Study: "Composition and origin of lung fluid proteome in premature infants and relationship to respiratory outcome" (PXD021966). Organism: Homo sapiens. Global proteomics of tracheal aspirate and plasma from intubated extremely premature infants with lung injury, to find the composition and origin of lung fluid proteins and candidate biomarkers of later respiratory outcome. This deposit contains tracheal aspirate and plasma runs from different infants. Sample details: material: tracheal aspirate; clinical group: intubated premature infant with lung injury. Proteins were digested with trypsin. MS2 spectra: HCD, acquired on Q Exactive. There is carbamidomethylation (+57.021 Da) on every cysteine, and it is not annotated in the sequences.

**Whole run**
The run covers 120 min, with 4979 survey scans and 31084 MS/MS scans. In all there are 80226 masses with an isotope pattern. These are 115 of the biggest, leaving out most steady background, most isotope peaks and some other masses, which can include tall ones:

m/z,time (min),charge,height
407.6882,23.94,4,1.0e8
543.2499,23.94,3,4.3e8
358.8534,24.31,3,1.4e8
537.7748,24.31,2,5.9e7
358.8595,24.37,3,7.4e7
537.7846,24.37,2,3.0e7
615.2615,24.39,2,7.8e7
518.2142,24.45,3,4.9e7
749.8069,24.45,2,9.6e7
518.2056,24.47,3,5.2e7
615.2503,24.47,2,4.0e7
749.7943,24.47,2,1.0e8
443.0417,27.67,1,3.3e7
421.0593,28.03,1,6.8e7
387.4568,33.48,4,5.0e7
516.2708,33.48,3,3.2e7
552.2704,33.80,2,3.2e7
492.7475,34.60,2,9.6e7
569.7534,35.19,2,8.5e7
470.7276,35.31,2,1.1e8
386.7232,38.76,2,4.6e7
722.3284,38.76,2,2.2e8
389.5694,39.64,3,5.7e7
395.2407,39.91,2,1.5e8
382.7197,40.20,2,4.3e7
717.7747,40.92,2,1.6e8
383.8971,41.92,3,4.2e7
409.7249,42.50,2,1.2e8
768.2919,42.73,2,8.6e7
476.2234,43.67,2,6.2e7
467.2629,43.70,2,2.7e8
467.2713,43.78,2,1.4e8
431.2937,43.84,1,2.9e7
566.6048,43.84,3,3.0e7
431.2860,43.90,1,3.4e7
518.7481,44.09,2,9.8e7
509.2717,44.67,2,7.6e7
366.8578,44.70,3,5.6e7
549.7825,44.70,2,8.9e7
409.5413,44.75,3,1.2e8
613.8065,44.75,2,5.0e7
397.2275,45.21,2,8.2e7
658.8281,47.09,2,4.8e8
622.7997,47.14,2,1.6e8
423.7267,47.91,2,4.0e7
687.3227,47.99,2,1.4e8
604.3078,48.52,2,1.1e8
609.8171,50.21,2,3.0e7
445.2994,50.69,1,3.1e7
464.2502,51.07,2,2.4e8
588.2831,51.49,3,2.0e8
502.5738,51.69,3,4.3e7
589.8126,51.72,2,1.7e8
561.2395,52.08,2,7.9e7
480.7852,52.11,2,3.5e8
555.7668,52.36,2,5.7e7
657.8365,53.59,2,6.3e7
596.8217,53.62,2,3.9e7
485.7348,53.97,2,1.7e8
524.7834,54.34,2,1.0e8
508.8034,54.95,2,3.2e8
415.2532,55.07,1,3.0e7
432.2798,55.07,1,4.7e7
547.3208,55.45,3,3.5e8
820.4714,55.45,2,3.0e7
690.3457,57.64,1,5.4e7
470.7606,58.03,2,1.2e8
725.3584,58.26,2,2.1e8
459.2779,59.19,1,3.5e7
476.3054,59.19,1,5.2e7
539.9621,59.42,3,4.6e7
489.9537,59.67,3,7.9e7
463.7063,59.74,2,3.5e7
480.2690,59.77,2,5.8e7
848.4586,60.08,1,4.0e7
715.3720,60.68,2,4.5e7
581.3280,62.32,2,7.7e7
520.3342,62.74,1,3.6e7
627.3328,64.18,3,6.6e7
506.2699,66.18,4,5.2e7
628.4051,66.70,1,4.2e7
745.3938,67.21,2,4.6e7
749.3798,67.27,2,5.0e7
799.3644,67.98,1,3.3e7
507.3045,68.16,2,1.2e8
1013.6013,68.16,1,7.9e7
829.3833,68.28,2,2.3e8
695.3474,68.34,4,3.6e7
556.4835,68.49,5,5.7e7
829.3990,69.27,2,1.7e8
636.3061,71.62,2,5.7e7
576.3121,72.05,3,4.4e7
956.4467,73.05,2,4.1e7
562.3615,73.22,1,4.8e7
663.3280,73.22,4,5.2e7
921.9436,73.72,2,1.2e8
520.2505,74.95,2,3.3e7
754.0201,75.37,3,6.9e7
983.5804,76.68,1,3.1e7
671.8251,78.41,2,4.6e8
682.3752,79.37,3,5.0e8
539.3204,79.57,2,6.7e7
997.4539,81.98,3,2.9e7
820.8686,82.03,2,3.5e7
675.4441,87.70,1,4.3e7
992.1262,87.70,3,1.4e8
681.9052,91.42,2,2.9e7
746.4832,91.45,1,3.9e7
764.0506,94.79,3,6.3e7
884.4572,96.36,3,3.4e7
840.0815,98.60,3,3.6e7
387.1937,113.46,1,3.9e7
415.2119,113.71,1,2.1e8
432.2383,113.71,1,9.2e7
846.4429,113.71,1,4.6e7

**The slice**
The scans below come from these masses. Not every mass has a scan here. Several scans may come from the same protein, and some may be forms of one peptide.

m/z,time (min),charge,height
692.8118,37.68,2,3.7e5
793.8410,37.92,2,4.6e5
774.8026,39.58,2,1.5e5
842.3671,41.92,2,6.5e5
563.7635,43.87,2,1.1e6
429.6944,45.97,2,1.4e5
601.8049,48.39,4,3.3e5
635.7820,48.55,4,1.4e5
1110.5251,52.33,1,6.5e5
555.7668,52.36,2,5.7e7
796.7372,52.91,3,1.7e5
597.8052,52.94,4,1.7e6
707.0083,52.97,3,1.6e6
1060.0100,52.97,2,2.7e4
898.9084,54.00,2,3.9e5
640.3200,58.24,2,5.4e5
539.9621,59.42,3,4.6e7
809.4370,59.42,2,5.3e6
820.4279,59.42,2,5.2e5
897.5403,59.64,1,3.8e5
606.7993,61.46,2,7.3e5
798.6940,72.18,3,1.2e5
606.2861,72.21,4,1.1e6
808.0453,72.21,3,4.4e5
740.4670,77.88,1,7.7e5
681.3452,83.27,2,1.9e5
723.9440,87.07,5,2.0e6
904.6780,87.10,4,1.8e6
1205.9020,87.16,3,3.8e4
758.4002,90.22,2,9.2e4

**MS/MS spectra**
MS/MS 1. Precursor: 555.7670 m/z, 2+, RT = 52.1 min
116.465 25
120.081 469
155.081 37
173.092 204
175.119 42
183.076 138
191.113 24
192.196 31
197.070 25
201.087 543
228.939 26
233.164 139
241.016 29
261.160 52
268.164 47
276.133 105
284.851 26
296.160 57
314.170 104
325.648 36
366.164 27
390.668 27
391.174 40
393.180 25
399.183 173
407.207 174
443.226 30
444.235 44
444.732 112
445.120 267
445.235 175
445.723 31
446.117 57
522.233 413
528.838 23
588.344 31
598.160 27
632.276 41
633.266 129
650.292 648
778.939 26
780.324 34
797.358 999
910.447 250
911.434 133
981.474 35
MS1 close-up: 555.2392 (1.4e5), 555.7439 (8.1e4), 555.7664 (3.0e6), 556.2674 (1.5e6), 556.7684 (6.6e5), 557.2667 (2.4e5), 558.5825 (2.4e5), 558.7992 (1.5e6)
Fragment matches: 175.119 is y1+, 407.207 is y3+, 522.233 is y4+, 650.292 is y5+, 325.648 is y5++, 797.358 is y6+, 399.183 is y6++, 910.447 is y7+, 981.474 is y8+, 201.087 is b2+, 314.170 is b3+, 632.276 is y5-H2O+, 633.266 is y5-NH3+, 390.668 is y6-NH3++, 183.076 is b2-H2O+, 296.160 is b3-H2O+, 443.226 is b4-H2O+, 173.092 is a2+, 233.164 is internal IF-CO, 261.160 is internal IF, 276.133 is internal FQ, 120.081 is F immonium
Assignment: EAIFQDTMR
Estimated confidence: very strong, 99%
Source protein: Pulmonary surfactant-associated protein B (SFTPB, P07988)

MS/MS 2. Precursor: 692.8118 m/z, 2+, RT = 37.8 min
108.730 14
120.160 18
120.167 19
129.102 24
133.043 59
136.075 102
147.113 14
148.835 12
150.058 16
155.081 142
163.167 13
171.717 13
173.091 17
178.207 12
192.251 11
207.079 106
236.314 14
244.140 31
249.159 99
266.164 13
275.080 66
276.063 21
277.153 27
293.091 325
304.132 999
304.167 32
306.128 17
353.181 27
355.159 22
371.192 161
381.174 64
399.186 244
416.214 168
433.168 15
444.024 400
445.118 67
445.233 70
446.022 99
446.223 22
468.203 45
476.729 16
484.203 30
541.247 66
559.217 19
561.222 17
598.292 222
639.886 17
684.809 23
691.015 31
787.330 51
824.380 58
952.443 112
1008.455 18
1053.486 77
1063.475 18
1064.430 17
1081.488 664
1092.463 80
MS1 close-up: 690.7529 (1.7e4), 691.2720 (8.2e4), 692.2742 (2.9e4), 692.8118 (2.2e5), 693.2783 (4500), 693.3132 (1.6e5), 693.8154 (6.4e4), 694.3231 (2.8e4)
Fragment matches: 150.058 is y1+, 207.079 is y2+, 304.132 is y3+, 787.330 is y7+, 244.140 is b2+, 598.292 is b5+, 824.380 is b7+, 952.443 is b8+, 476.729 is b8++, 1081.488 is b9+, 541.247 is b9++, 1063.475 is b9-H2O+, 1053.486 is a9+, 155.081 is internal PG, 355.159 is internal QPE, 484.203 is internal EPEQ
Assignment: SRQPEPEQEPGM
Estimated confidence: very strong, 99%
Source protein: Pulmonary surfactant-associated protein B (SFTPB, P07988)

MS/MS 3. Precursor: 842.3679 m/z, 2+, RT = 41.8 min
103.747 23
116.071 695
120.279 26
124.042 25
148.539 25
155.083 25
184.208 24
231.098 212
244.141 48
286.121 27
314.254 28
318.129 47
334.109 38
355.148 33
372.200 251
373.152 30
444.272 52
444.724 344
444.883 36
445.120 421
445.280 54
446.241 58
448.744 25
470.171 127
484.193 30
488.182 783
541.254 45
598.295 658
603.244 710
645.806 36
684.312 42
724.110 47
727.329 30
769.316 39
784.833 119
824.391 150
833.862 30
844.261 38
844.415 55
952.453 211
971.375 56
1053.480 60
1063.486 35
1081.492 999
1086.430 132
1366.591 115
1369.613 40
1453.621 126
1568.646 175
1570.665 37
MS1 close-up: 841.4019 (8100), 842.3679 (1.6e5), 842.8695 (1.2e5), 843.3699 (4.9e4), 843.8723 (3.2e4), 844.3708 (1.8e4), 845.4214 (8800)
Relative to scan 2, the neutral mass is about 299.11 Da heavier. Recurring here: scan 2's b2+, b5+, b7+, b8+, b9+ and b9++. Moved by the same mass: that scan's y3+ to 603.244 (y6+ here), y7+ to 1086.430 (y10+ here).
Fragment matches: 116.071 is y1+, 231.098 is y2+, 318.129 is y3+, 603.244 is y6+, 1086.430 is y10+, 244.141 is b2+, 372.200 is b3+, 598.295 is b5+, 824.391 is b7+, 952.453 is b8+, 1081.492 is b9+, 541.254 is b9++, 1366.591 is b12+, 1453.621 is b13+, 727.329 is b13++, 1568.646 is b14+, 784.833 is b14++, 488.182 is y5-H2O+, 971.375 is y9-H2O+, 1063.486 is b9-H2O+, 833.862 is p-NH3++, 155.083 is internal PG, 286.121 is internal PGM, 334.109 is internal MSD, 373.152 is internal PGMS
Assignment: SRQPEPEQEPGMSDP
Estimated confidence: very strong, 99%
Source protein: Pulmonary surfactant-associated protein B (SFTPB, P07988)

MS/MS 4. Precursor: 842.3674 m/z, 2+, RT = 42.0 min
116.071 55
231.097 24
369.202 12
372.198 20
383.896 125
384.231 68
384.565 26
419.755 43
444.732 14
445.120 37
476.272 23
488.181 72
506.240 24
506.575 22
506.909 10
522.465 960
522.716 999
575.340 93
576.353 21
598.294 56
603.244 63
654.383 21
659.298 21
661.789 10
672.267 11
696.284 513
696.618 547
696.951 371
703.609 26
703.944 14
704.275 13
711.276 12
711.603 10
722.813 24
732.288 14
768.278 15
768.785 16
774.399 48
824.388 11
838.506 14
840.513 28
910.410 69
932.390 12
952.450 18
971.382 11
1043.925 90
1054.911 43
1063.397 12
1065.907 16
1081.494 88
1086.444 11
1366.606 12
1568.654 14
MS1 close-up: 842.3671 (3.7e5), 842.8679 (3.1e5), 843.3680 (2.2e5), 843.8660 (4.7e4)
Same precursor as scan 3 and at about the same time. The peaks in common include that scan's b8+, b9+, b12+, b14+, y1+, y2+, y6+ and y10+.
Fragment matches: 116.071 is y1+, 231.097 is y2+, 603.244 is y6+, 732.288 is y7+, 1086.444 is y10+, 372.198 is b3+, 598.294 is b5+, 824.388 is b7+, 952.450 is b8+, 1081.494 is b9+, 1366.606 is b12+, 1568.654 is b14+, 488.181 is y5-H2O+, 971.382 is y9-H2O+
Assignment: SRQPEPEQEPGMSDP
Estimated confidence: strong, 90%
Source protein: Pulmonary surfactant-associated protein B (SFTPB, P07988)

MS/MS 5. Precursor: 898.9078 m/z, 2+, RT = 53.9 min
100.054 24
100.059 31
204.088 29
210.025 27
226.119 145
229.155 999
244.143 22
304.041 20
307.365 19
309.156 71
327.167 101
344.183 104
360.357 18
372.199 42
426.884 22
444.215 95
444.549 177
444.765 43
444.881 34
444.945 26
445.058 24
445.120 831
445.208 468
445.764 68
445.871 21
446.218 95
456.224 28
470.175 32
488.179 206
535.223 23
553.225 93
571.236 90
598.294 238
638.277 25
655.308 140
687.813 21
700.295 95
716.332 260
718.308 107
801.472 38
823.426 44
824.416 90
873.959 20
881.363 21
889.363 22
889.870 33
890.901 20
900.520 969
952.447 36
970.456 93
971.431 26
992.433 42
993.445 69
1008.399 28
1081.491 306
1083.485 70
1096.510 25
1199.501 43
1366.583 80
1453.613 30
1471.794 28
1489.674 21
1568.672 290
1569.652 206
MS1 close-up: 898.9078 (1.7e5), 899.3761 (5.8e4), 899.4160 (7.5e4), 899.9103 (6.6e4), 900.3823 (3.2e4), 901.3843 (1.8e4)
Compared with scan 3, this peptide measures about 113.08 Da heavier. Shared peaks include scan 3's b2+, b3+, b5+, b8+, b9+, b12+, b13+ and b14+. Moved by the same mass: scan 3's y1+ to 229.155 (y2+ here), y2+ to 344.183 (y3+ here), y6+ to 716.332 (y7+ here).
Fragment matches: 229.155 is y2+, 344.183 is y3+, 716.332 is y7+, 244.143 is b2+, 372.199 is b3+, 598.294 is b5+, 952.447 is b8+, 1081.491 is b9+, 1366.583 is b12+, 1453.613 is b13+, 1568.672 is b14+, 718.308 is b13-H2O++, 488.179 is internal PGMSD, 638.277 is internal PEQEPG
Assignment: SRQPEPEQEPGMSDPL
Estimated confidence: very strong, 99%
Source protein: Pulmonary surfactant-associated protein B (SFTPB, P07988)

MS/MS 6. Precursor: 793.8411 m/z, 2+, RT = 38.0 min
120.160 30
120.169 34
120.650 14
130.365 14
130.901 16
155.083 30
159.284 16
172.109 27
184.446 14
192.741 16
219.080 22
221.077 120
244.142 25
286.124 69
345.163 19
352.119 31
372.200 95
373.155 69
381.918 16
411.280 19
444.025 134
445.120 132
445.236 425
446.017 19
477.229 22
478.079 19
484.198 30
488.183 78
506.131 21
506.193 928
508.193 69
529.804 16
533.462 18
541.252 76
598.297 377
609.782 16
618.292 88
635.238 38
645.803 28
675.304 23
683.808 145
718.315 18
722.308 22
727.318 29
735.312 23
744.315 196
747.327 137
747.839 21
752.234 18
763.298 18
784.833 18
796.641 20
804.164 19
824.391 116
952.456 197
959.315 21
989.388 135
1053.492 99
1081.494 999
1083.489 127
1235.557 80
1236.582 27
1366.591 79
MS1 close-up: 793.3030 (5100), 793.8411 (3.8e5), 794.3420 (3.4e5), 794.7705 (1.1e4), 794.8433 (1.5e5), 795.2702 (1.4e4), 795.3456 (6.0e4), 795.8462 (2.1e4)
Compared with scan 4, this peptide measures about 97.05 Da lighter. Shared peaks include that scan's b3+, b5+, b7+, b8+, b9+ and b12+. Shifted by that mass: scan 4's y6+ to 506.193 (y5+ here), y7+ to 635.238 (y6+ here), y10+ to 989.388 (y9+ here).
Fragment matches: 221.077 is y2+, 352.119 is y3+, 506.193 is y5+, 635.238 is y6+, 763.298 is y7+, 989.388 is y9+, 244.142 is b2+, 372.200 is b3+, 598.297 is b5+, 824.391 is b7+, 952.456 is b8+, 1081.494 is b9+, 541.252 is b9++, 1235.557 is b11+, 618.292 is b11++, 1366.591 is b12+, 683.808 is b12++, 727.318 is b13++, 488.183 is y5-H2O+, 609.782 is b11-NH3++, 675.304 is b12-NH3++, 718.315 is b13-H2O++, 784.833 is p-H2O++, 155.083 is internal PG, 219.080 is internal MS, 286.124 is internal PGM, 373.155 is internal PGMS
Assignment: SRQPEPEQEPGMSD
Estimated confidence: very strong, 99%
Source protein: Pulmonary surfactant-associated protein B (SFTPB, P07988)

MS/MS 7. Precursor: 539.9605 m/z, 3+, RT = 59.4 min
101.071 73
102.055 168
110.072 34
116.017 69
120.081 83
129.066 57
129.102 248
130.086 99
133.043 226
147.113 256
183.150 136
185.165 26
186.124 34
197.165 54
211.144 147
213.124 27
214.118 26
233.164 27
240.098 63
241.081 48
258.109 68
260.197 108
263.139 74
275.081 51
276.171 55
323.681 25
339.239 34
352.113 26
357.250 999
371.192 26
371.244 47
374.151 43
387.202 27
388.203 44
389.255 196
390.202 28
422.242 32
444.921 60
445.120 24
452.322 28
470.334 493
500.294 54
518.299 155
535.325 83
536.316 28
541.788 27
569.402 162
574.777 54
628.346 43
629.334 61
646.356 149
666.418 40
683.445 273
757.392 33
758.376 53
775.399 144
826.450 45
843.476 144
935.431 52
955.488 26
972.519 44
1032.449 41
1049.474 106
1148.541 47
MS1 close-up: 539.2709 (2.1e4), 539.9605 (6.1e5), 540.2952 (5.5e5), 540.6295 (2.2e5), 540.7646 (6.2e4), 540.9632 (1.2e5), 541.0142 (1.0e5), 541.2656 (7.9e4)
Fragment matches: 147.113 is y1+, 260.197 is y2+, 357.250 is y3+, 470.334 is y4+, 569.402 is y5+, 683.445 is y6+, 843.476 is y7+, 422.242 is y7++, 972.519 is y8+, 276.171 is b2+, 389.255 is b3+, 518.299 is b4+, 646.356 is b5+, 323.681 is b5++, 775.399 is b6+, 388.203 is b6++, 935.431 is b7+, 1049.474 is b8+, 1148.541 is b9+, 574.777 is b9++, 129.102 is y1-H2O+, 130.086 is y1-NH3+, 339.239 is y3-H2O+, 452.322 is y4-H2O+, 666.418 is y6-NH3+, 826.450 is y7-NH3+, 955.488 is y8-NH3+, 541.788 is y9-H2O++, 371.244 is b3-H2O+, 186.124 is b3-H2O++, 628.346 is b5-H2O+, 629.334 is b5-NH3+, 757.392 is b6-H2O+, 758.376 is b6-NH3+, 1032.449 is b8-NH3+, 183.150 is internal LP-CO, 211.144 is internal LP, 214.118 is internal NV, 240.098 is internal EQ-H2O, 258.109 is internal EQ, 275.081 is internal CN, 371.192 is internal LEQ, 374.151 is internal CNV, 390.202 is internal FLE, 101.071 is Q immonium, 102.055 is E immonium, 120.081 is F immonium, 133.043 is C(cam) immonium
Assignment: KFLEQECNVLPLK
Estimated confidence: very strong, 99%
Source protein: Pulmonary surfactant-associated protein B (SFTPB, P07988)

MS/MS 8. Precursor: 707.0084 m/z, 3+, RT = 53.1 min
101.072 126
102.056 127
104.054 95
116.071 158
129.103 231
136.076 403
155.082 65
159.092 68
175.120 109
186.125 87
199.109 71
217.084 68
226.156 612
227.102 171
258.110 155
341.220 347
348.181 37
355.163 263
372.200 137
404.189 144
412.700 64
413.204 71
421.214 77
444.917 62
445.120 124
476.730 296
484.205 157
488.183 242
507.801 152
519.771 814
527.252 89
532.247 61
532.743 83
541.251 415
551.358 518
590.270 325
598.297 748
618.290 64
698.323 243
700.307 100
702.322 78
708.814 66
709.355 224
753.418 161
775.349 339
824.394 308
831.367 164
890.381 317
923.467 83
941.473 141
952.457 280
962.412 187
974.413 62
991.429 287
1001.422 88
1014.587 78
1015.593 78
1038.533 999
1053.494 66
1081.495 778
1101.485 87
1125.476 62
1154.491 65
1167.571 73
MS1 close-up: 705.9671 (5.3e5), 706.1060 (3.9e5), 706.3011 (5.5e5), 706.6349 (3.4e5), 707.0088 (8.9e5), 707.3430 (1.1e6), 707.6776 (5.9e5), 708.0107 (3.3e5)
Compared with scan 5, this peptide measures about 322.20 Da heavier. Recurring here: that scan's b3+, b5+, b8+ and b9+. Shifted by that mass: scan 5's y2+ to 551.358 (y5+ here), y7+ to 1038.533 (y10+ here).
Fragment matches: 116.071 is y1+, 341.220 is y3+, 551.358 is y5+, 753.418 is y7+, 941.473 is y9+, 1038.533 is y10+, 519.771 is y10++, 1167.571 is y11+, 372.200 is b3+, 598.297 is b5+, 348.181 is b6++, 824.394 is b7+, 412.700 is b7++, 952.457 is b8+, 476.730 is b8++, 1081.495 is b9+, 541.251 is b9++, 618.290 is b11++, 226.156 is y2-H2O+, 923.467 is y9-H2O+, 404.189 is b7-NH3++, 532.247 is b9-H2O++, 532.743 is b9-NH3++, 1053.494 is a9+, 155.082 is internal PG, 199.109 is internal PE-CO, 227.102 is internal PE, 258.110 is internal EQ, 355.163 is internal QPE, 413.204 is internal SDPL, 484.205 is internal EPEQ, 488.183 is internal PGMSD, 101.072 is Q immonium, 102.056 is E immonium, 104.054 is M immonium
Assignment: SRQPEPEQEPGMSDPLPKP
Estimated confidence: very strong, 99%
Source protein: Pulmonary surfactant-associated protein B (SFTPB, P07988)

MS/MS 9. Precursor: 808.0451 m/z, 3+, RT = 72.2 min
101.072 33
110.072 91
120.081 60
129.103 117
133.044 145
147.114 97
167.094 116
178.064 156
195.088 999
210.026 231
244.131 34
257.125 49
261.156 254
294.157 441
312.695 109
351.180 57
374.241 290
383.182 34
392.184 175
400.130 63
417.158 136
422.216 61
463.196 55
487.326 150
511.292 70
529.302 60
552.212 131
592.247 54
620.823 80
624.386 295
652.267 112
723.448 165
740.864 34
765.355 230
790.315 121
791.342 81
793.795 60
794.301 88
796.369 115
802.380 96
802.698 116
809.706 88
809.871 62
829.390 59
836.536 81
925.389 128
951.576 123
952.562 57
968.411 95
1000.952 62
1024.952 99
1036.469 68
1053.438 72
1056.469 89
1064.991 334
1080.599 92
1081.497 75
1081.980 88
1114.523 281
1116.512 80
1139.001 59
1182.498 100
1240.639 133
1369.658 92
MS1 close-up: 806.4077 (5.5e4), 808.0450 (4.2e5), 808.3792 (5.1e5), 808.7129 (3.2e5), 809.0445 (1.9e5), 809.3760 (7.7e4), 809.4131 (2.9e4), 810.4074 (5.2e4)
Fragment matches: 147.114 is y1+, 261.156 is y2+, 374.241 is y3+, 487.326 is y4+, 624.386 is y5+, 312.695 is y5++, 723.448 is y6+, 836.536 is y7+, 951.576 is y8+, 1080.599 is y9+, 1240.639 is y10+, 620.823 is y10++, 1369.658 is y11+, 829.390 is y13++, 1000.952 is y16++, 1036.469 is y17++, 1064.991 is y18++, 1114.523 is y19++, 195.088 is b2+, 294.157 is b3+, 351.180 is b4+, 422.216 is b5+, 652.267 is b7+, 765.355 is b8+, 383.182 is b8++, 925.389 is b9+, 463.196 is b9++, 1053.438 is b10+, 1182.498 is b11+, 793.795 is b14++, 968.411 is b17++, 1024.952 is b18++, 1081.497 is b19++, 129.103 is y1-H2O+, 244.131 is y2-NH3+, 740.864 is y12-NH3++, 1056.469 is y18-NH3++, 167.094 is a2+, 802.380 is p-NH3+++, 101.072 is Q immonium, 110.072 is H immonium, 133.044 is C(cam) immonium, 794.301 is b14++ M+1
Assignment: GHVGADDLCQECEDIVHILNK
Estimated confidence: very strong, 99%
Source protein: Pulmonary surfactant-associated protein B (SFTPB, P07988)

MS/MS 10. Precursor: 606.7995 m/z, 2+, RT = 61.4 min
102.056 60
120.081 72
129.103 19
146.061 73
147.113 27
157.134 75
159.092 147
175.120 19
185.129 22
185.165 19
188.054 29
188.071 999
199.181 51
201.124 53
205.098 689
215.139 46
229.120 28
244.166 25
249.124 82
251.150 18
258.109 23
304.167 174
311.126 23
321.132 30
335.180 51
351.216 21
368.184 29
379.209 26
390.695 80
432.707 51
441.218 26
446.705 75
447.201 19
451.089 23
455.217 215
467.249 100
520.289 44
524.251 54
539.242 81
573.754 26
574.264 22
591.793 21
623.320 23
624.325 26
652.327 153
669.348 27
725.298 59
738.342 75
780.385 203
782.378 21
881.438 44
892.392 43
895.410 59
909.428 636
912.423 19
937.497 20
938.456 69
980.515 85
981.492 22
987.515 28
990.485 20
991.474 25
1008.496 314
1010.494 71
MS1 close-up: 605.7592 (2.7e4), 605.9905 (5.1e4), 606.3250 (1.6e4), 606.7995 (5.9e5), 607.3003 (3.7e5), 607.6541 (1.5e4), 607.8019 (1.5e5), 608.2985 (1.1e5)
Fragment matches: 205.098 is y1+, 304.167 is y2+, 185.129 is b2+, 379.209 is b4+, 539.242 is b5+, 652.327 is b6+, 780.385 is b7+, 390.695 is b7++, 909.428 is b8+, 455.217 is b8++, 1008.496 is b9+, 446.705 is b8-NH3++, 990.485 is b9-H2O+, 991.474 is b9-NH3+, 157.134 is a2+, 351.216 is a4+, 881.438 is a8+, 201.124 is internal EV-CO, 229.120 is internal EV, 258.109 is internal QE, 102.056 is E immonium, 159.092 is W immonium
Assignment: ALGHCLQEVW
Estimated confidence: very strong, 99%
Source protein: Pulmonary surfactant-associated protein B (SFTPB, P07988)

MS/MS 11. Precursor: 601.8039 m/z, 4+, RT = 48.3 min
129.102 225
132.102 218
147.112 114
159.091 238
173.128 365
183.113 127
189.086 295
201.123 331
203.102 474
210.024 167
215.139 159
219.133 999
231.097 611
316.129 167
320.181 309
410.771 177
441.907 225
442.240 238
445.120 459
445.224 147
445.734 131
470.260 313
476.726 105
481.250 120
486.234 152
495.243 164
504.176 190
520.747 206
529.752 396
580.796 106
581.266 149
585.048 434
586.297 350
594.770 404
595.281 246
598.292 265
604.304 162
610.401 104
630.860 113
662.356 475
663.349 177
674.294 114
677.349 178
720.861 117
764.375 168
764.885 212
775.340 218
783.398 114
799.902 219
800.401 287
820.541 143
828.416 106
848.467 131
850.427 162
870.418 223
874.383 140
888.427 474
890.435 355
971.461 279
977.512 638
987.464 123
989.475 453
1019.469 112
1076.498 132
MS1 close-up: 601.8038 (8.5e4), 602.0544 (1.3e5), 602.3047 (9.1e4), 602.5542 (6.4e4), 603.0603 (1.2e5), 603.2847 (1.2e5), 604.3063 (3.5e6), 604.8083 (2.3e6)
Compared with scan 8, this peptide measures about 285.18 Da heavier. Shared peaks include scan 8's b5+ and b8++. Shifted by that mass, divided by the ion's charge: scan 8's y10++ to 662.356 (y12++ here).
Fragment matches: 610.401 is y5+, 820.541 is y7+, 410.771 is y7++, 662.356 is y12++, 441.907 is y12+++, 598.292 is b5+, 476.726 is b8++, 581.266 is b5-NH3+, 442.240 is y12+++ M+1
Assignment: SRQPEPEQEPGM[Oxidation]SDPLPKPLR
Estimated confidence: strong, 90%
Source protein: Pulmonary surfactant-associated protein B (SFTPB, P07988)

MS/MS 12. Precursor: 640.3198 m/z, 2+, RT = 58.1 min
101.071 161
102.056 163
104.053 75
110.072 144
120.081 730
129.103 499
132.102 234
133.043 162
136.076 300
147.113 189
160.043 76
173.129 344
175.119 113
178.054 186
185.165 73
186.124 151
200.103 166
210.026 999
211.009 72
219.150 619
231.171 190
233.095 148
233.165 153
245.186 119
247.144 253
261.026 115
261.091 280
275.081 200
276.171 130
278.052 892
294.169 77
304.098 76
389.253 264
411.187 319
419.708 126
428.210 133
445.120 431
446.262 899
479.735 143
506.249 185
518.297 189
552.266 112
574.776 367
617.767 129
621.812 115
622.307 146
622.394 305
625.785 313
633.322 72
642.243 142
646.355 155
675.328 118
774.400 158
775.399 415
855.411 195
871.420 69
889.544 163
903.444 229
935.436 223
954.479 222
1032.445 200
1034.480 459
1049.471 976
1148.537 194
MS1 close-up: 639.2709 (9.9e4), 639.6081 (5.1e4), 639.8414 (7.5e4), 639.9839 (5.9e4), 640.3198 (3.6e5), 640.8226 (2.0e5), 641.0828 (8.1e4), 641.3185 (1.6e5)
Against scan 7, this peptide measures about 338.23 Da lighter. The peaks in common include scan 7's b3+, b4+, b5+, b6+, b7+, b8+, b9+ and b9++. Shifted by that mass: scan 7's y4+ to 132.102 (y1+ here), y5+ to 231.171 (y2+ here).
Fragment matches: 132.102 is y1+, 231.171 is y2+, 276.171 is b2+, 389.253 is b3+, 518.297 is b4+, 646.355 is b5+, 775.399 is b6+, 935.436 is b7+, 1049.471 is b8+, 1148.537 is b9+, 574.776 is b9++, 1032.445 is b8-NH3+, 101.071 is Q immonium, 102.056 is E immonium, 120.081 is F immonium, 133.043 is C(cam) immonium
Assignment: KFLEQECNVL
Estimated confidence: very strong, 99%
Source protein: Pulmonary surfactant-associated protein B (SFTPB, P07988)

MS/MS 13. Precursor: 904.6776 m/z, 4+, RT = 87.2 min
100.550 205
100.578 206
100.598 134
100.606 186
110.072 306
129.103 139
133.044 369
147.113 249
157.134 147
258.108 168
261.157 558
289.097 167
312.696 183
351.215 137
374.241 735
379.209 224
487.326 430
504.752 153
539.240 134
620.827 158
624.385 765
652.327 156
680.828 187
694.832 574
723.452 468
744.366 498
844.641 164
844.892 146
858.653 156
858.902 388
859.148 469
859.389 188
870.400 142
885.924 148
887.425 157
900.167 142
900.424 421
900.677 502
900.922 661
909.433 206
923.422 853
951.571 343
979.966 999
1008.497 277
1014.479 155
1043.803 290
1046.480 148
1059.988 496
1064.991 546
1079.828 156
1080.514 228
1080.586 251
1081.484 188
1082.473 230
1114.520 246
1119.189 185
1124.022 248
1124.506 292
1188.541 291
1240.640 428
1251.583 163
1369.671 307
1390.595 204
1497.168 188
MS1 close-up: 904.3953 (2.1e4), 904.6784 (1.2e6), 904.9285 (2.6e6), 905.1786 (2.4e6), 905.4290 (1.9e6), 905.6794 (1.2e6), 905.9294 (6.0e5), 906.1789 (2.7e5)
Relative to scan 9, this peptide measures about 1193.57 Da heavier. Recurring here: that scan's y5++, y6+, y8+, y10+, y10++, y11+, y18++ and y19++. Moved by the same mass, divided by the ion's charge: that scan's b8++ to 979.966 (b18++ here), b9++ to 1059.988 (b19++ here), b14++ to 1390.595 (b24++ here).
Fragment matches: 147.113 is y1+, 261.157 is y2+, 374.241 is y3+, 487.326 is y4+, 624.385 is y5+, 312.696 is y5++, 723.452 is y6+, 951.571 is y8+, 1240.640 is y10+, 620.827 is y10++, 1369.671 is y11+, 885.924 is y14++, 1064.991 is y18++, 1114.520 is y19++, 1079.828 is y27+++, 858.653 is y29++++, 379.209 is b4+, 539.240 is b5+, 652.327 is b6+, 909.433 is b8+, 1008.497 is b9+, 504.752 is b9++, 1251.583 is b11+, 694.832 is b12++, 744.366 is b13++, 923.422 is b17++, 979.966 is b18++, 1059.988 is b19++, 1124.022 is b20++, 1188.541 is b21++, 1390.595 is b24++, 1043.803 is b27+++, 1081.484 is b28+++, 1119.189 is b29+++, 129.103 is y1-H2O+, 157.134 is a2+, 351.215 is a4+, 900.167 is p-H2O++++, 900.424 is p-NH3++++, 258.108 is internal QE, 289.097 is internal CQ, 110.072 is H immonium, 133.044 is C(cam) immonium, 858.902 is y29++++ M+1, 859.148 is y29++++ M+2, 900.677 is p-NH3++++ M+1, 900.922 is p-NH3++++ M+2
Assignment: ALGHCLQEVWGHVGADDLCQECEDIVHILNK
Estimated confidence: very strong, 99%
Source protein: Pulmonary surfactant-associated protein B (SFTPB, P07988)

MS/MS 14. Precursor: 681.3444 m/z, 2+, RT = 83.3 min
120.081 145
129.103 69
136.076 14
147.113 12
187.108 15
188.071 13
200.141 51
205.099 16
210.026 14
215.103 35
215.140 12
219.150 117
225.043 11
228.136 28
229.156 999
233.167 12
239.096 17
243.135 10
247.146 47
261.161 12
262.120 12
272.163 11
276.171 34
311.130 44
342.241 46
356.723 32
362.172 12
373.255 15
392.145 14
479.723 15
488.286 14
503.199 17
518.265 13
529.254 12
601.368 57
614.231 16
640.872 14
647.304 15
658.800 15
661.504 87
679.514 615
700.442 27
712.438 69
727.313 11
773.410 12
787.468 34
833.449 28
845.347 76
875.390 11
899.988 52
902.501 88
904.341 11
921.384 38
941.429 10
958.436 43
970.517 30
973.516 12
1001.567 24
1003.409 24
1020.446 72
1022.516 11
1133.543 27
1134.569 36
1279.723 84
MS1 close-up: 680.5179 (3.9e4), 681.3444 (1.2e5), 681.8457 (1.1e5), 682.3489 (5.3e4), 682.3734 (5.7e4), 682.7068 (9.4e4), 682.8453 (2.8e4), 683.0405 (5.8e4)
Fragment matches: 229.156 is y2+, 342.241 is y3+, 261.161 is b2+, 518.265 is b4+, 647.304 is b5+, 921.384 is b7+, 1020.446 is b8+, 1133.543 is b9+, 233.167 is a2+, 503.199 is internal ECNV, 120.081 is F immonium
Assignment: FLEQECNVLPL
Estimated confidence: very strong, 99%
Source protein: Pulmonary surfactant-associated protein B (SFTPB, P07988)

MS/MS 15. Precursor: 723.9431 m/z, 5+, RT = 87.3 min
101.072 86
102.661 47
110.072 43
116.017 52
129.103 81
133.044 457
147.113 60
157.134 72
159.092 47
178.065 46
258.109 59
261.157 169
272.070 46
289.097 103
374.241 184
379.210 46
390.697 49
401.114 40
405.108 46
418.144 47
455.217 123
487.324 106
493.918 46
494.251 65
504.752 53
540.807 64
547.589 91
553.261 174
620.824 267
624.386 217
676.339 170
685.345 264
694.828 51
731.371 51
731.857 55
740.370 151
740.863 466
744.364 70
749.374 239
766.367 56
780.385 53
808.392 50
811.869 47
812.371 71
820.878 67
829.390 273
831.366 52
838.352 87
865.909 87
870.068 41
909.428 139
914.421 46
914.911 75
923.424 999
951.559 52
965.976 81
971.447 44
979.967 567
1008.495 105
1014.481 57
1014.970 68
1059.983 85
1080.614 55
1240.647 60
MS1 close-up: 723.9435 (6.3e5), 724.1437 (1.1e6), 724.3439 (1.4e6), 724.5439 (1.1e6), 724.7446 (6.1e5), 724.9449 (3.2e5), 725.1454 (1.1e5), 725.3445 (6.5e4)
Same neutral mass as scan 13, in a different charge state and at about the same time. The peaks in common include scan 13's y1+, y2+, y3+, y4+, y5+, y8+, y10+ and y10++.
Fragment matches: 147.113 is y1+, 261.157 is y2+, 374.241 is y3+, 487.324 is y4+, 624.386 is y5+, 951.559 is y8+, 1080.614 is y9+, 540.807 is y9++, 1240.647 is y10+, 620.824 is y10++, 685.345 is y11++, 749.374 is y12++, 829.390 is y13++, 553.261 is y13+++, 870.068 is y22+++, 379.210 is b4+, 780.385 is b7+, 390.697 is b7++, 909.428 is b8+, 455.217 is b8++, 1008.495 is b9+, 504.752 is b9++, 694.828 is b12++, 744.364 is b13++, 808.392 is b15++, 865.909 is b16++, 923.424 is b17++, 979.967 is b18++, 1059.983 is b19++, 129.103 is y1-H2O+, 676.339 is y11-H2O++, 740.370 is y12-H2O++, 740.863 is y12-NH3++, 820.878 is y13-NH3++, 914.421 is b17-H2O++, 914.911 is b17-NH3++, 971.447 is b18-NH3++, 157.134 is a2+, 258.109 is internal QE, 289.097 is internal CQ, 405.108 is internal CED, 101.072 is Q immonium, 110.072 is H immonium, 133.044 is C(cam) immonium, 159.092 is W immonium
Assignment: ALGHCLQEVWGHVGADDLCQECEDIVHILNK
Estimated confidence: very strong, 99%
Source protein: Pulmonary surfactant-associated protein B (SFTPB, P07988)

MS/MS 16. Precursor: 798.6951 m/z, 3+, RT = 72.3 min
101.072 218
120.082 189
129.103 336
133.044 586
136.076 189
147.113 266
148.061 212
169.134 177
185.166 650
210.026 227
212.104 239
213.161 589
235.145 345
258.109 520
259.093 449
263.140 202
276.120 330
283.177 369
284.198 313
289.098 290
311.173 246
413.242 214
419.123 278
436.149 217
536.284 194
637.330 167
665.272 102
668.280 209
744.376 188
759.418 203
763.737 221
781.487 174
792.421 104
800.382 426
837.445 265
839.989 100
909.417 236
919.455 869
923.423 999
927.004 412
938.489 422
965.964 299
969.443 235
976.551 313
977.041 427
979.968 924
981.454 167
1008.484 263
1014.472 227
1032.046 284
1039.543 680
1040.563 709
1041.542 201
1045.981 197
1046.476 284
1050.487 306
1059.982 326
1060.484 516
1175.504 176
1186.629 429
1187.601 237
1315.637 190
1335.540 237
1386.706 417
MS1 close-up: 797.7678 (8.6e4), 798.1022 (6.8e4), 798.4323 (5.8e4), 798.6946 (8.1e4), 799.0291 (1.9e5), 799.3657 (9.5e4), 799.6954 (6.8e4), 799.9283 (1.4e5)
Relative to scan 15, this peptide measures about 1221.62 Da lighter. The peaks in common include scan 15's b8+, b9+, b13++, b17++, b18++ and b19++.
Fragment matches: 148.061 is y1+, 276.120 is y2+, 436.149 is y3+, 909.417 is b8+, 1008.484 is b9+, 744.376 is b13++, 923.423 is b17++, 979.968 is b18++, 1059.982 is b19++, 258.109 is y2-H2O+, 259.093 is y2-NH3+, 419.123 is y3-NH3+, 101.072 is Q immonium, 133.044 is C(cam) immonium, 1060.484 is b19++ M+1
Assignment: ALGHCLQEVWGHVGADDLCQE
Estimated confidence: strong, 90%
Source protein: Pulmonary surfactant-associated protein B (SFTPB, P07988)

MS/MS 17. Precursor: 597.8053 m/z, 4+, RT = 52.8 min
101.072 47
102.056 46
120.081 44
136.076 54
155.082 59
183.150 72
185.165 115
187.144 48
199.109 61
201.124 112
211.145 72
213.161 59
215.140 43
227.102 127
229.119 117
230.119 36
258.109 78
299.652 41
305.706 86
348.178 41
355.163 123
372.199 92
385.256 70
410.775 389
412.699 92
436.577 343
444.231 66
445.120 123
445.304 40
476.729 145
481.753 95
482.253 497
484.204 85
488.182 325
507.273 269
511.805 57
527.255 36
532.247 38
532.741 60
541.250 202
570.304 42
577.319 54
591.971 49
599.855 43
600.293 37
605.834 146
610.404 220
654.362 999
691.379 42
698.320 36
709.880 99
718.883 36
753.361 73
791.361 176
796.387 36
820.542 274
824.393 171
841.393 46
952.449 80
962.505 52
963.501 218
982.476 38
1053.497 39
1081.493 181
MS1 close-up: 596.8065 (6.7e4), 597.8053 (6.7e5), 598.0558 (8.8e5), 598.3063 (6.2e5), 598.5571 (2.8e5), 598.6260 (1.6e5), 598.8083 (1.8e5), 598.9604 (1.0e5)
Against scan 11, this peptide measures about 15.99 Da lighter. Recurring here: scan 11's b8++, y5+, y7+ and y7++. Shifted by that mass, divided by the ion's charge: scan 11's y12++ to 654.362, y12+++ to 436.577.
Fragment matches: 385.256 is y3+, 610.404 is y5+, 305.706 is y5++, 820.542 is y7+, 410.775 is y7++, 511.805 is y9++, 577.319 is y10++, 605.834 is y11++, 654.362 is y12++, 436.577 is y12+++, 718.883 is y13++, 372.199 is b3+, 299.652 is b5++, 348.178 is b6++, 824.393 is b7+, 412.699 is b7++, 952.449 is b8+, 476.729 is b8++, 1081.493 is b9+, 541.250 is b9++, 709.880 is y13-H2O++, 532.247 is b9-H2O++, 532.741 is b9-NH3++, 1053.497 is a9+, 155.082 is internal PG, 183.150 is internal PL-CO, 199.109 is internal PE-CO, 211.145 is internal PL, 227.102 is internal PE, 258.109 is internal EQ, 355.163 is internal QPE, 484.204 is internal EPEQ, 488.182 is internal PGMSD, 101.072 is Q immonium, 102.056 is E immonium
Assignment: SRQPEPEQEPGMSDPLPKPLR
Estimated confidence: very strong, 99%
Source protein: Pulmonary surfactant-associated protein B (SFTPB, P07988)

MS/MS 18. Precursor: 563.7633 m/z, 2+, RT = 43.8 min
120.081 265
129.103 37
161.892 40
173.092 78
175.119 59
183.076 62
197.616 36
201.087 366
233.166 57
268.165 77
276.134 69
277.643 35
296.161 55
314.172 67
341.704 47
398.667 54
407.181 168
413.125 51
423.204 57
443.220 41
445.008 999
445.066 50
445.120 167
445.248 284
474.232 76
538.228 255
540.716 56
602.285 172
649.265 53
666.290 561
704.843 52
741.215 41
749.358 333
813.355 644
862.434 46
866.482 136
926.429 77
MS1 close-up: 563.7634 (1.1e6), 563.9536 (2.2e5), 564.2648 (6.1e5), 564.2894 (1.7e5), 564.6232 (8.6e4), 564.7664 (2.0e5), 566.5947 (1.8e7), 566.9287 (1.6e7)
Against scan 1, the neutral mass is about 15.99 Da heavier. Shared peaks include that scan's b2+, b3+ and y1+. Moved by the same mass, divided by the ion's charge: scan 1's y3+ to 423.204, y4+ to 538.228, y5+ to 666.290, y6+ to 813.355, y6++ to 407.181.
Fragment matches: 175.119 is y1+, 423.204 is y3+, 538.228 is y4+, 666.290 is y5+, 813.355 is y6+, 407.181 is y6++, 926.429 is y7+, 201.087 is b2+, 314.172 is b3+, 474.232 is y4-CH4SO+, 602.285 is y5-CH4SO+, 649.265 is y5-NH3+, 749.358 is y6-CH4SO+, 398.667 is y6-NH3++, 183.076 is b2-H2O+, 296.161 is b3-H2O+, 173.092 is a2+, 276.134 is internal FQ, 120.081 is F immonium
Assignment: EAIFQDTM[Oxidation]R
Estimated confidence: very strong, 99%
Source protein: Pulmonary surfactant-associated protein B (SFTPB, P07988)

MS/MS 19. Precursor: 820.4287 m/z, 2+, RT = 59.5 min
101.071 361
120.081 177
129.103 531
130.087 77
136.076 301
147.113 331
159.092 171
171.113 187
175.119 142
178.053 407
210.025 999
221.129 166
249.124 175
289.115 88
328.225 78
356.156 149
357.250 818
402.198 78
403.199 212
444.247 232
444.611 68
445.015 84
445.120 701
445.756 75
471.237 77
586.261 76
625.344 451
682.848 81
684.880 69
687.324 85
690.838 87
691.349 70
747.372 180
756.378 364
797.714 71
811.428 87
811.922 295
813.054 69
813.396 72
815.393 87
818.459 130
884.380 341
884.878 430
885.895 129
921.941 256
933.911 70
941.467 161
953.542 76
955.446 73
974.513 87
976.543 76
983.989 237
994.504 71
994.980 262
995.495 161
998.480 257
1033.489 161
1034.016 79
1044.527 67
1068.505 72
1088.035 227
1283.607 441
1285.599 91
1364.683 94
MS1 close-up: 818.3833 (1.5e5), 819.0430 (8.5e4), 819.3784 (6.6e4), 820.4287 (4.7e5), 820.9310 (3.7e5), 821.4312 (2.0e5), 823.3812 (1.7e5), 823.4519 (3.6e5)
Compared with scan 7, the neutral mass is about 21.98 Da heavier. Shared peaks include scan 7's y1+ and y3+. Moved by the same mass: that scan's y8+ to 994.504.
Fragment matches: 147.113 is y1+, 357.250 is y3+, 994.504 is y8+, 1364.683 is y11+, 682.848 is y11++, 756.378 is y12++, 1283.607 is b10+, 690.838 is b11++, 747.372 is b12++, 129.103 is y1-H2O+, 130.087 is y1-NH3+, 811.428 is p-H2O++, 811.922 is p-NH3++, 101.071 is Q immonium, 120.081 is F immonium
Assignment: KFLEQECNVLPLK plus a sodium ion in place of a proton (+21.982 Da), site not determined
Estimated confidence: strong, 90%
Source protein: Pulmonary surfactant-associated protein B (SFTPB, P07988)

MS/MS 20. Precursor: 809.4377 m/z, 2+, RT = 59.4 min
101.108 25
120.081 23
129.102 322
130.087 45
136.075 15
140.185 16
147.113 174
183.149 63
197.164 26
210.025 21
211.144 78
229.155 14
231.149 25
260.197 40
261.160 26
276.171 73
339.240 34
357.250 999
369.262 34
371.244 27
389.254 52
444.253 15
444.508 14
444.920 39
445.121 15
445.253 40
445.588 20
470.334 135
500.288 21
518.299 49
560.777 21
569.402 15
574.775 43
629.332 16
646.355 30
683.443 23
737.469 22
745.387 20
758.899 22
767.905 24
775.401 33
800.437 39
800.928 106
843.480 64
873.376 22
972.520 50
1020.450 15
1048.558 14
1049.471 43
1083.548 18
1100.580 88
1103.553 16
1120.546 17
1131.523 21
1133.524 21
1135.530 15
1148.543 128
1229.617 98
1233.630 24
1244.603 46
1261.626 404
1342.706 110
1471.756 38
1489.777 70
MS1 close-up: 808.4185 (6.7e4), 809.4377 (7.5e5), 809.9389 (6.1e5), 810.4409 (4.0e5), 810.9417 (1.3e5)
Same neutral mass as scan 7, in a different charge state and at about the same time. Recurring here: that scan's y1+, y2+, y3+, y4+, y5+, y6+, y7+ and y8+.
Fragment matches: 147.113 is y1+, 260.197 is y2+, 357.250 is y3+, 470.334 is y4+, 569.402 is y5+, 683.443 is y6+, 843.480 is y7+, 972.520 is y8+, 1100.580 is y9+, 1229.617 is y10+, 1342.706 is y11+, 1489.777 is y12+, 745.387 is y12++, 276.171 is b2+, 389.254 is b3+, 518.299 is b4+, 646.355 is b5+, 775.401 is b6+, 1049.471 is b8+, 1148.543 is b9+, 574.775 is b9++, 1261.626 is b10+, 1471.756 is b12+, 129.102 is y1-H2O+, 130.087 is y1-NH3+, 339.240 is y3-H2O+, 1083.548 is y9-NH3+, 371.244 is b3-H2O+, 500.288 is b4-H2O+, 629.332 is b5-NH3+, 1131.523 is b9-NH3+, 1244.603 is b10-NH3+, 101.108 is a1+, 1120.546 is a9+, 1233.630 is a10+, 800.437 is p-H2O++, 800.928 is p-NH3++, 183.149 is internal LP-CO, 211.144 is internal LP, 261.160 is internal FL, 120.081 is F immonium
Assignment: KFLEQECNVLPLK
Estimated confidence: very strong, 99%
Source protein: Pulmonary surfactant-associated protein B (SFTPB, P07988)

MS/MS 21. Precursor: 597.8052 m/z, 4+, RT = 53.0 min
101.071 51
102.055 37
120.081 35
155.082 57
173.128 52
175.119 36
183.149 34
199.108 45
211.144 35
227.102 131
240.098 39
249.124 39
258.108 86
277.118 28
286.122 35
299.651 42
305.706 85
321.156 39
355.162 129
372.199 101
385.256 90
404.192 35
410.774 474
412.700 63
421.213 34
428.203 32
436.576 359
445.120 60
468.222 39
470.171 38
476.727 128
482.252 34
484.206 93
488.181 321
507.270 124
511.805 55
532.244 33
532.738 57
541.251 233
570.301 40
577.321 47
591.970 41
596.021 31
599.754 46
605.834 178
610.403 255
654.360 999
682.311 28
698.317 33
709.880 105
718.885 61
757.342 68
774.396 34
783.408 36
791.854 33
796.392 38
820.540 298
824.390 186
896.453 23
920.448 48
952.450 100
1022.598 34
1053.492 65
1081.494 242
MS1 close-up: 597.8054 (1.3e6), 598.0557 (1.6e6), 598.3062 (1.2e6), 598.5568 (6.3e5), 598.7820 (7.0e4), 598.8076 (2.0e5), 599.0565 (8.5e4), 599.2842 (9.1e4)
The same precursor as scan 17 and at about the same time. Shared peaks include scan 17's y7+, y7++, y9++, y10++, y11++, y12++, y12+++ and y13++.
Fragment matches: 175.119 is y1+, 385.256 is y3+, 610.403 is y5+, 305.706 is y5++, 820.540 is y7+, 410.774 is y7++, 1022.598 is y9+, 511.805 is y9++, 577.321 is y10++, 605.834 is y11++, 654.360 is y12++, 436.576 is y12+++, 718.885 is y13++, 372.199 is b3+, 299.651 is b5++, 824.390 is b7+, 412.700 is b7++, 952.450 is b8+, 476.727 is b8++, 1081.494 is b9+, 541.251 is b9++, 709.880 is y13-H2O++, 774.396 is y14-NH3++, 532.244 is b9-H2O++, 532.738 is b9-NH3++, 796.392 is a7+, 1053.492 is a9+, 155.082 is internal PG, 183.149 is internal PL-CO, 199.108 is internal PE-CO, 211.144 is internal PL, 227.102 is internal PE, 240.098 is internal EQ-H2O, 258.108 is internal EQ, 286.122 is internal PGM, 355.162 is internal QPE, 484.206 is internal EPEQ, 488.181 is internal PGMSD, 101.071 is Q immonium, 102.055 is E immonium
Assignment: SRQPEPEQEPGMSDPLPKPLR
Estimated confidence: very strong, 99%
Source protein: Pulmonary surfactant-associated protein B (SFTPB, P07988)

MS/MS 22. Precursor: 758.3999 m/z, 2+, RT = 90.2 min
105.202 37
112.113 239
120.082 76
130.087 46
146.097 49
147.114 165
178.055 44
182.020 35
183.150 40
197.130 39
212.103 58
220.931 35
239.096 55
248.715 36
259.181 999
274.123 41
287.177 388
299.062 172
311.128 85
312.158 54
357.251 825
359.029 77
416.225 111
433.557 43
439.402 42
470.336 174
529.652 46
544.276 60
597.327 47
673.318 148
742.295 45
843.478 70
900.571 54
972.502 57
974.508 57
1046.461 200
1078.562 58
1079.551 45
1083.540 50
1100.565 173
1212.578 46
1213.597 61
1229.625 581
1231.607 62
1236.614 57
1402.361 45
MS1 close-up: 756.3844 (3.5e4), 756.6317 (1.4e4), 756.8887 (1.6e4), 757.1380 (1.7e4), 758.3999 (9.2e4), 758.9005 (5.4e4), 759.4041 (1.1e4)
Compared with scan 7, the neutral mass is about 102.07 Da lighter. Recurring here: scan 7's y1+, y3+, y4+ and y7+. Shifted by that mass: that scan's b3+ to 287.177 (b2+ here), b4+ to 416.225 (b3+ here), b5+ to 544.276 (b4+ here), b6+ to 673.318 (b5+ here), b9+ to 1046.461 (b8+ here).
Fragment matches: 147.114 is y1+, 357.251 is y3+, 470.336 is y4+, 843.478 is y7+, 1100.565 is y9+, 1229.625 is y10+, 287.177 is b2+, 416.225 is b3+, 544.276 is b4+, 673.318 is b5+, 1046.461 is b8+, 130.087 is y1-NH3+, 1083.540 is y9-NH3+, 1212.578 is y10-NH3+, 146.097 is a1+, 259.181 is a2+, 120.082 is F immonium
Assignment: [Delta:H(2)C(2)]-FLEQECNVLPLK
Estimated confidence: moderate, 80%
Runners-up: none of these - very weak, 20%
Source protein: Pulmonary surfactant-associated protein B (SFTPB, P07988), if the peptide is right

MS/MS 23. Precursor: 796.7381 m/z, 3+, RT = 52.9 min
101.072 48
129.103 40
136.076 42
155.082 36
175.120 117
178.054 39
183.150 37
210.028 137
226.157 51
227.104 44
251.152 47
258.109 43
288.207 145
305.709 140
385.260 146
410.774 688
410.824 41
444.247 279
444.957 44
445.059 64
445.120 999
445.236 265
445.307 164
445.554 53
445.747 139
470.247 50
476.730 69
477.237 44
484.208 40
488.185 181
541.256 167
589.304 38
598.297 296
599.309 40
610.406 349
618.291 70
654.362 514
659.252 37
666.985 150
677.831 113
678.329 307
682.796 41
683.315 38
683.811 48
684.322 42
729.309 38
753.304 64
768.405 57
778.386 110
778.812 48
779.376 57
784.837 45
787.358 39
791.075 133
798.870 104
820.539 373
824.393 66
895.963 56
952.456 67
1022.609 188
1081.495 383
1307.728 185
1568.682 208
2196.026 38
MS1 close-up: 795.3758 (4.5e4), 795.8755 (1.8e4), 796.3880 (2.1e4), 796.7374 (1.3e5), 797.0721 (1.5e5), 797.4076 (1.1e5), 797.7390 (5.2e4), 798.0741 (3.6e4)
Same neutral mass as scan 17, in a different charge state and at about the same time. Shared peaks include that scan's b9+, b9++, y3+, y5+, y5++, y7+, y7++ and y12++.
Fragment matches: 175.120 is y1+, 288.207 is y2+, 385.260 is y3+, 610.406 is y5+, 305.709 is y5++, 820.539 is y7+, 410.774 is y7++, 1022.609 is y9+, 1307.728 is y12+, 654.362 is y12++, 895.963 is y16++, 598.297 is b5+, 824.393 is b7+, 952.456 is b8+, 476.730 is b8++, 1081.495 is b9+, 541.256 is b9++, 618.291 is b11++, 683.811 is b12++, 1568.682 is b14+, 784.837 is b14++, 678.329 is b6-NH3+, 791.075 is p-NH3+++, 155.082 is internal PG, 226.157 is internal PK, 227.104 is internal PE, 258.109 is internal EQ, 484.208 is internal EPEQ, 488.185 is internal PGMSD, 101.072 is Q immonium
Assignment: SRQPEPEQEPGMSDPLPKPLR
Estimated confidence: very strong, 99%
Source protein: Pulmonary surfactant-associated protein B (SFTPB, P07988)

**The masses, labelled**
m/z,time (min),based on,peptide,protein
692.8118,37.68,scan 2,SRQPEPEQEPGM,SFTPB
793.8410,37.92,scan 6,SRQPEPEQEPGMSD,SFTPB
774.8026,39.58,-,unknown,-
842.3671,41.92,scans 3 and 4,SRQPEPEQEPGMSDP,SFTPB
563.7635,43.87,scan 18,EAIFQDTM[Oxidation]R,SFTPB
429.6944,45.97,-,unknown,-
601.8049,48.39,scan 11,SRQPEPEQEPGM[Oxidation]SDPLPKPLR,SFTPB
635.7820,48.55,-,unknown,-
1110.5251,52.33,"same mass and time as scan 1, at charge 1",EAIFQDTMR,SFTPB
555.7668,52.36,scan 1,EAIFQDTMR,SFTPB
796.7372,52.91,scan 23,SRQPEPEQEPGMSDPLPKPLR,SFTPB
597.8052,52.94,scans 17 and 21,SRQPEPEQEPGMSDPLPKPLR,SFTPB
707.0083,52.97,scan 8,SRQPEPEQEPGMSDPLPKP,SFTPB
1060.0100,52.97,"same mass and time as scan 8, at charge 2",SRQPEPEQEPGMSDPLPKP,SFTPB
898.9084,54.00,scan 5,SRQPEPEQEPGMSDPL,SFTPB
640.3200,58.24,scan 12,KFLEQECNVL,SFTPB
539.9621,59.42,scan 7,KFLEQECNVLPLK,SFTPB
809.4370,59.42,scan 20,KFLEQECNVLPLK,SFTPB
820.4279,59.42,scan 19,KFLEQECNVLPLK with a sodium ion in place of a proton (+21.982 Da) (unlocalised),SFTPB
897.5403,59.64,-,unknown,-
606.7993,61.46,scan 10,ALGHCLQEVW,SFTPB
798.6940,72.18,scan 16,ALGHCLQEVWGHVGADDLCQE,SFTPB
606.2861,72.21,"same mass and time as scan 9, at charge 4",GHVGADDLCQECEDIVHILNK,SFTPB
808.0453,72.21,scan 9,GHVGADDLCQECEDIVHILNK,SFTPB
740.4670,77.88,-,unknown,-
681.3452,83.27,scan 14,FLEQECNVLPL,SFTPB
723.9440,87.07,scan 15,ALGHCLQEVWGHVGADDLCQECEDIVHILNK,SFTPB
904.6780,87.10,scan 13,ALGHCLQEVWGHVGADDLCQECEDIVHILNK,SFTPB
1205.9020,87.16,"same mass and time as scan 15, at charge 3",ALGHCLQEVWGHVGADDLCQECEDIVHILNK,SFTPB
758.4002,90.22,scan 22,[Delta:H(2)C(2)]-FLEQECNVLPLK (uncertain),"SFTPB, if the peptide is right"

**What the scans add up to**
- Scans 1, 2, 3, 4, 5, 6, 7, 8, 9, 10, 11, 12, 13, 14, 15, 16, 17, 18, 19, 20, 21 and 23: 14 peptides of Pulmonary surfactant-associated protein B (SFTPB, P07988). These scans cover residues 51-81, 85-106 and 145-165 of its 381 residues. Scan 22 may belong here too.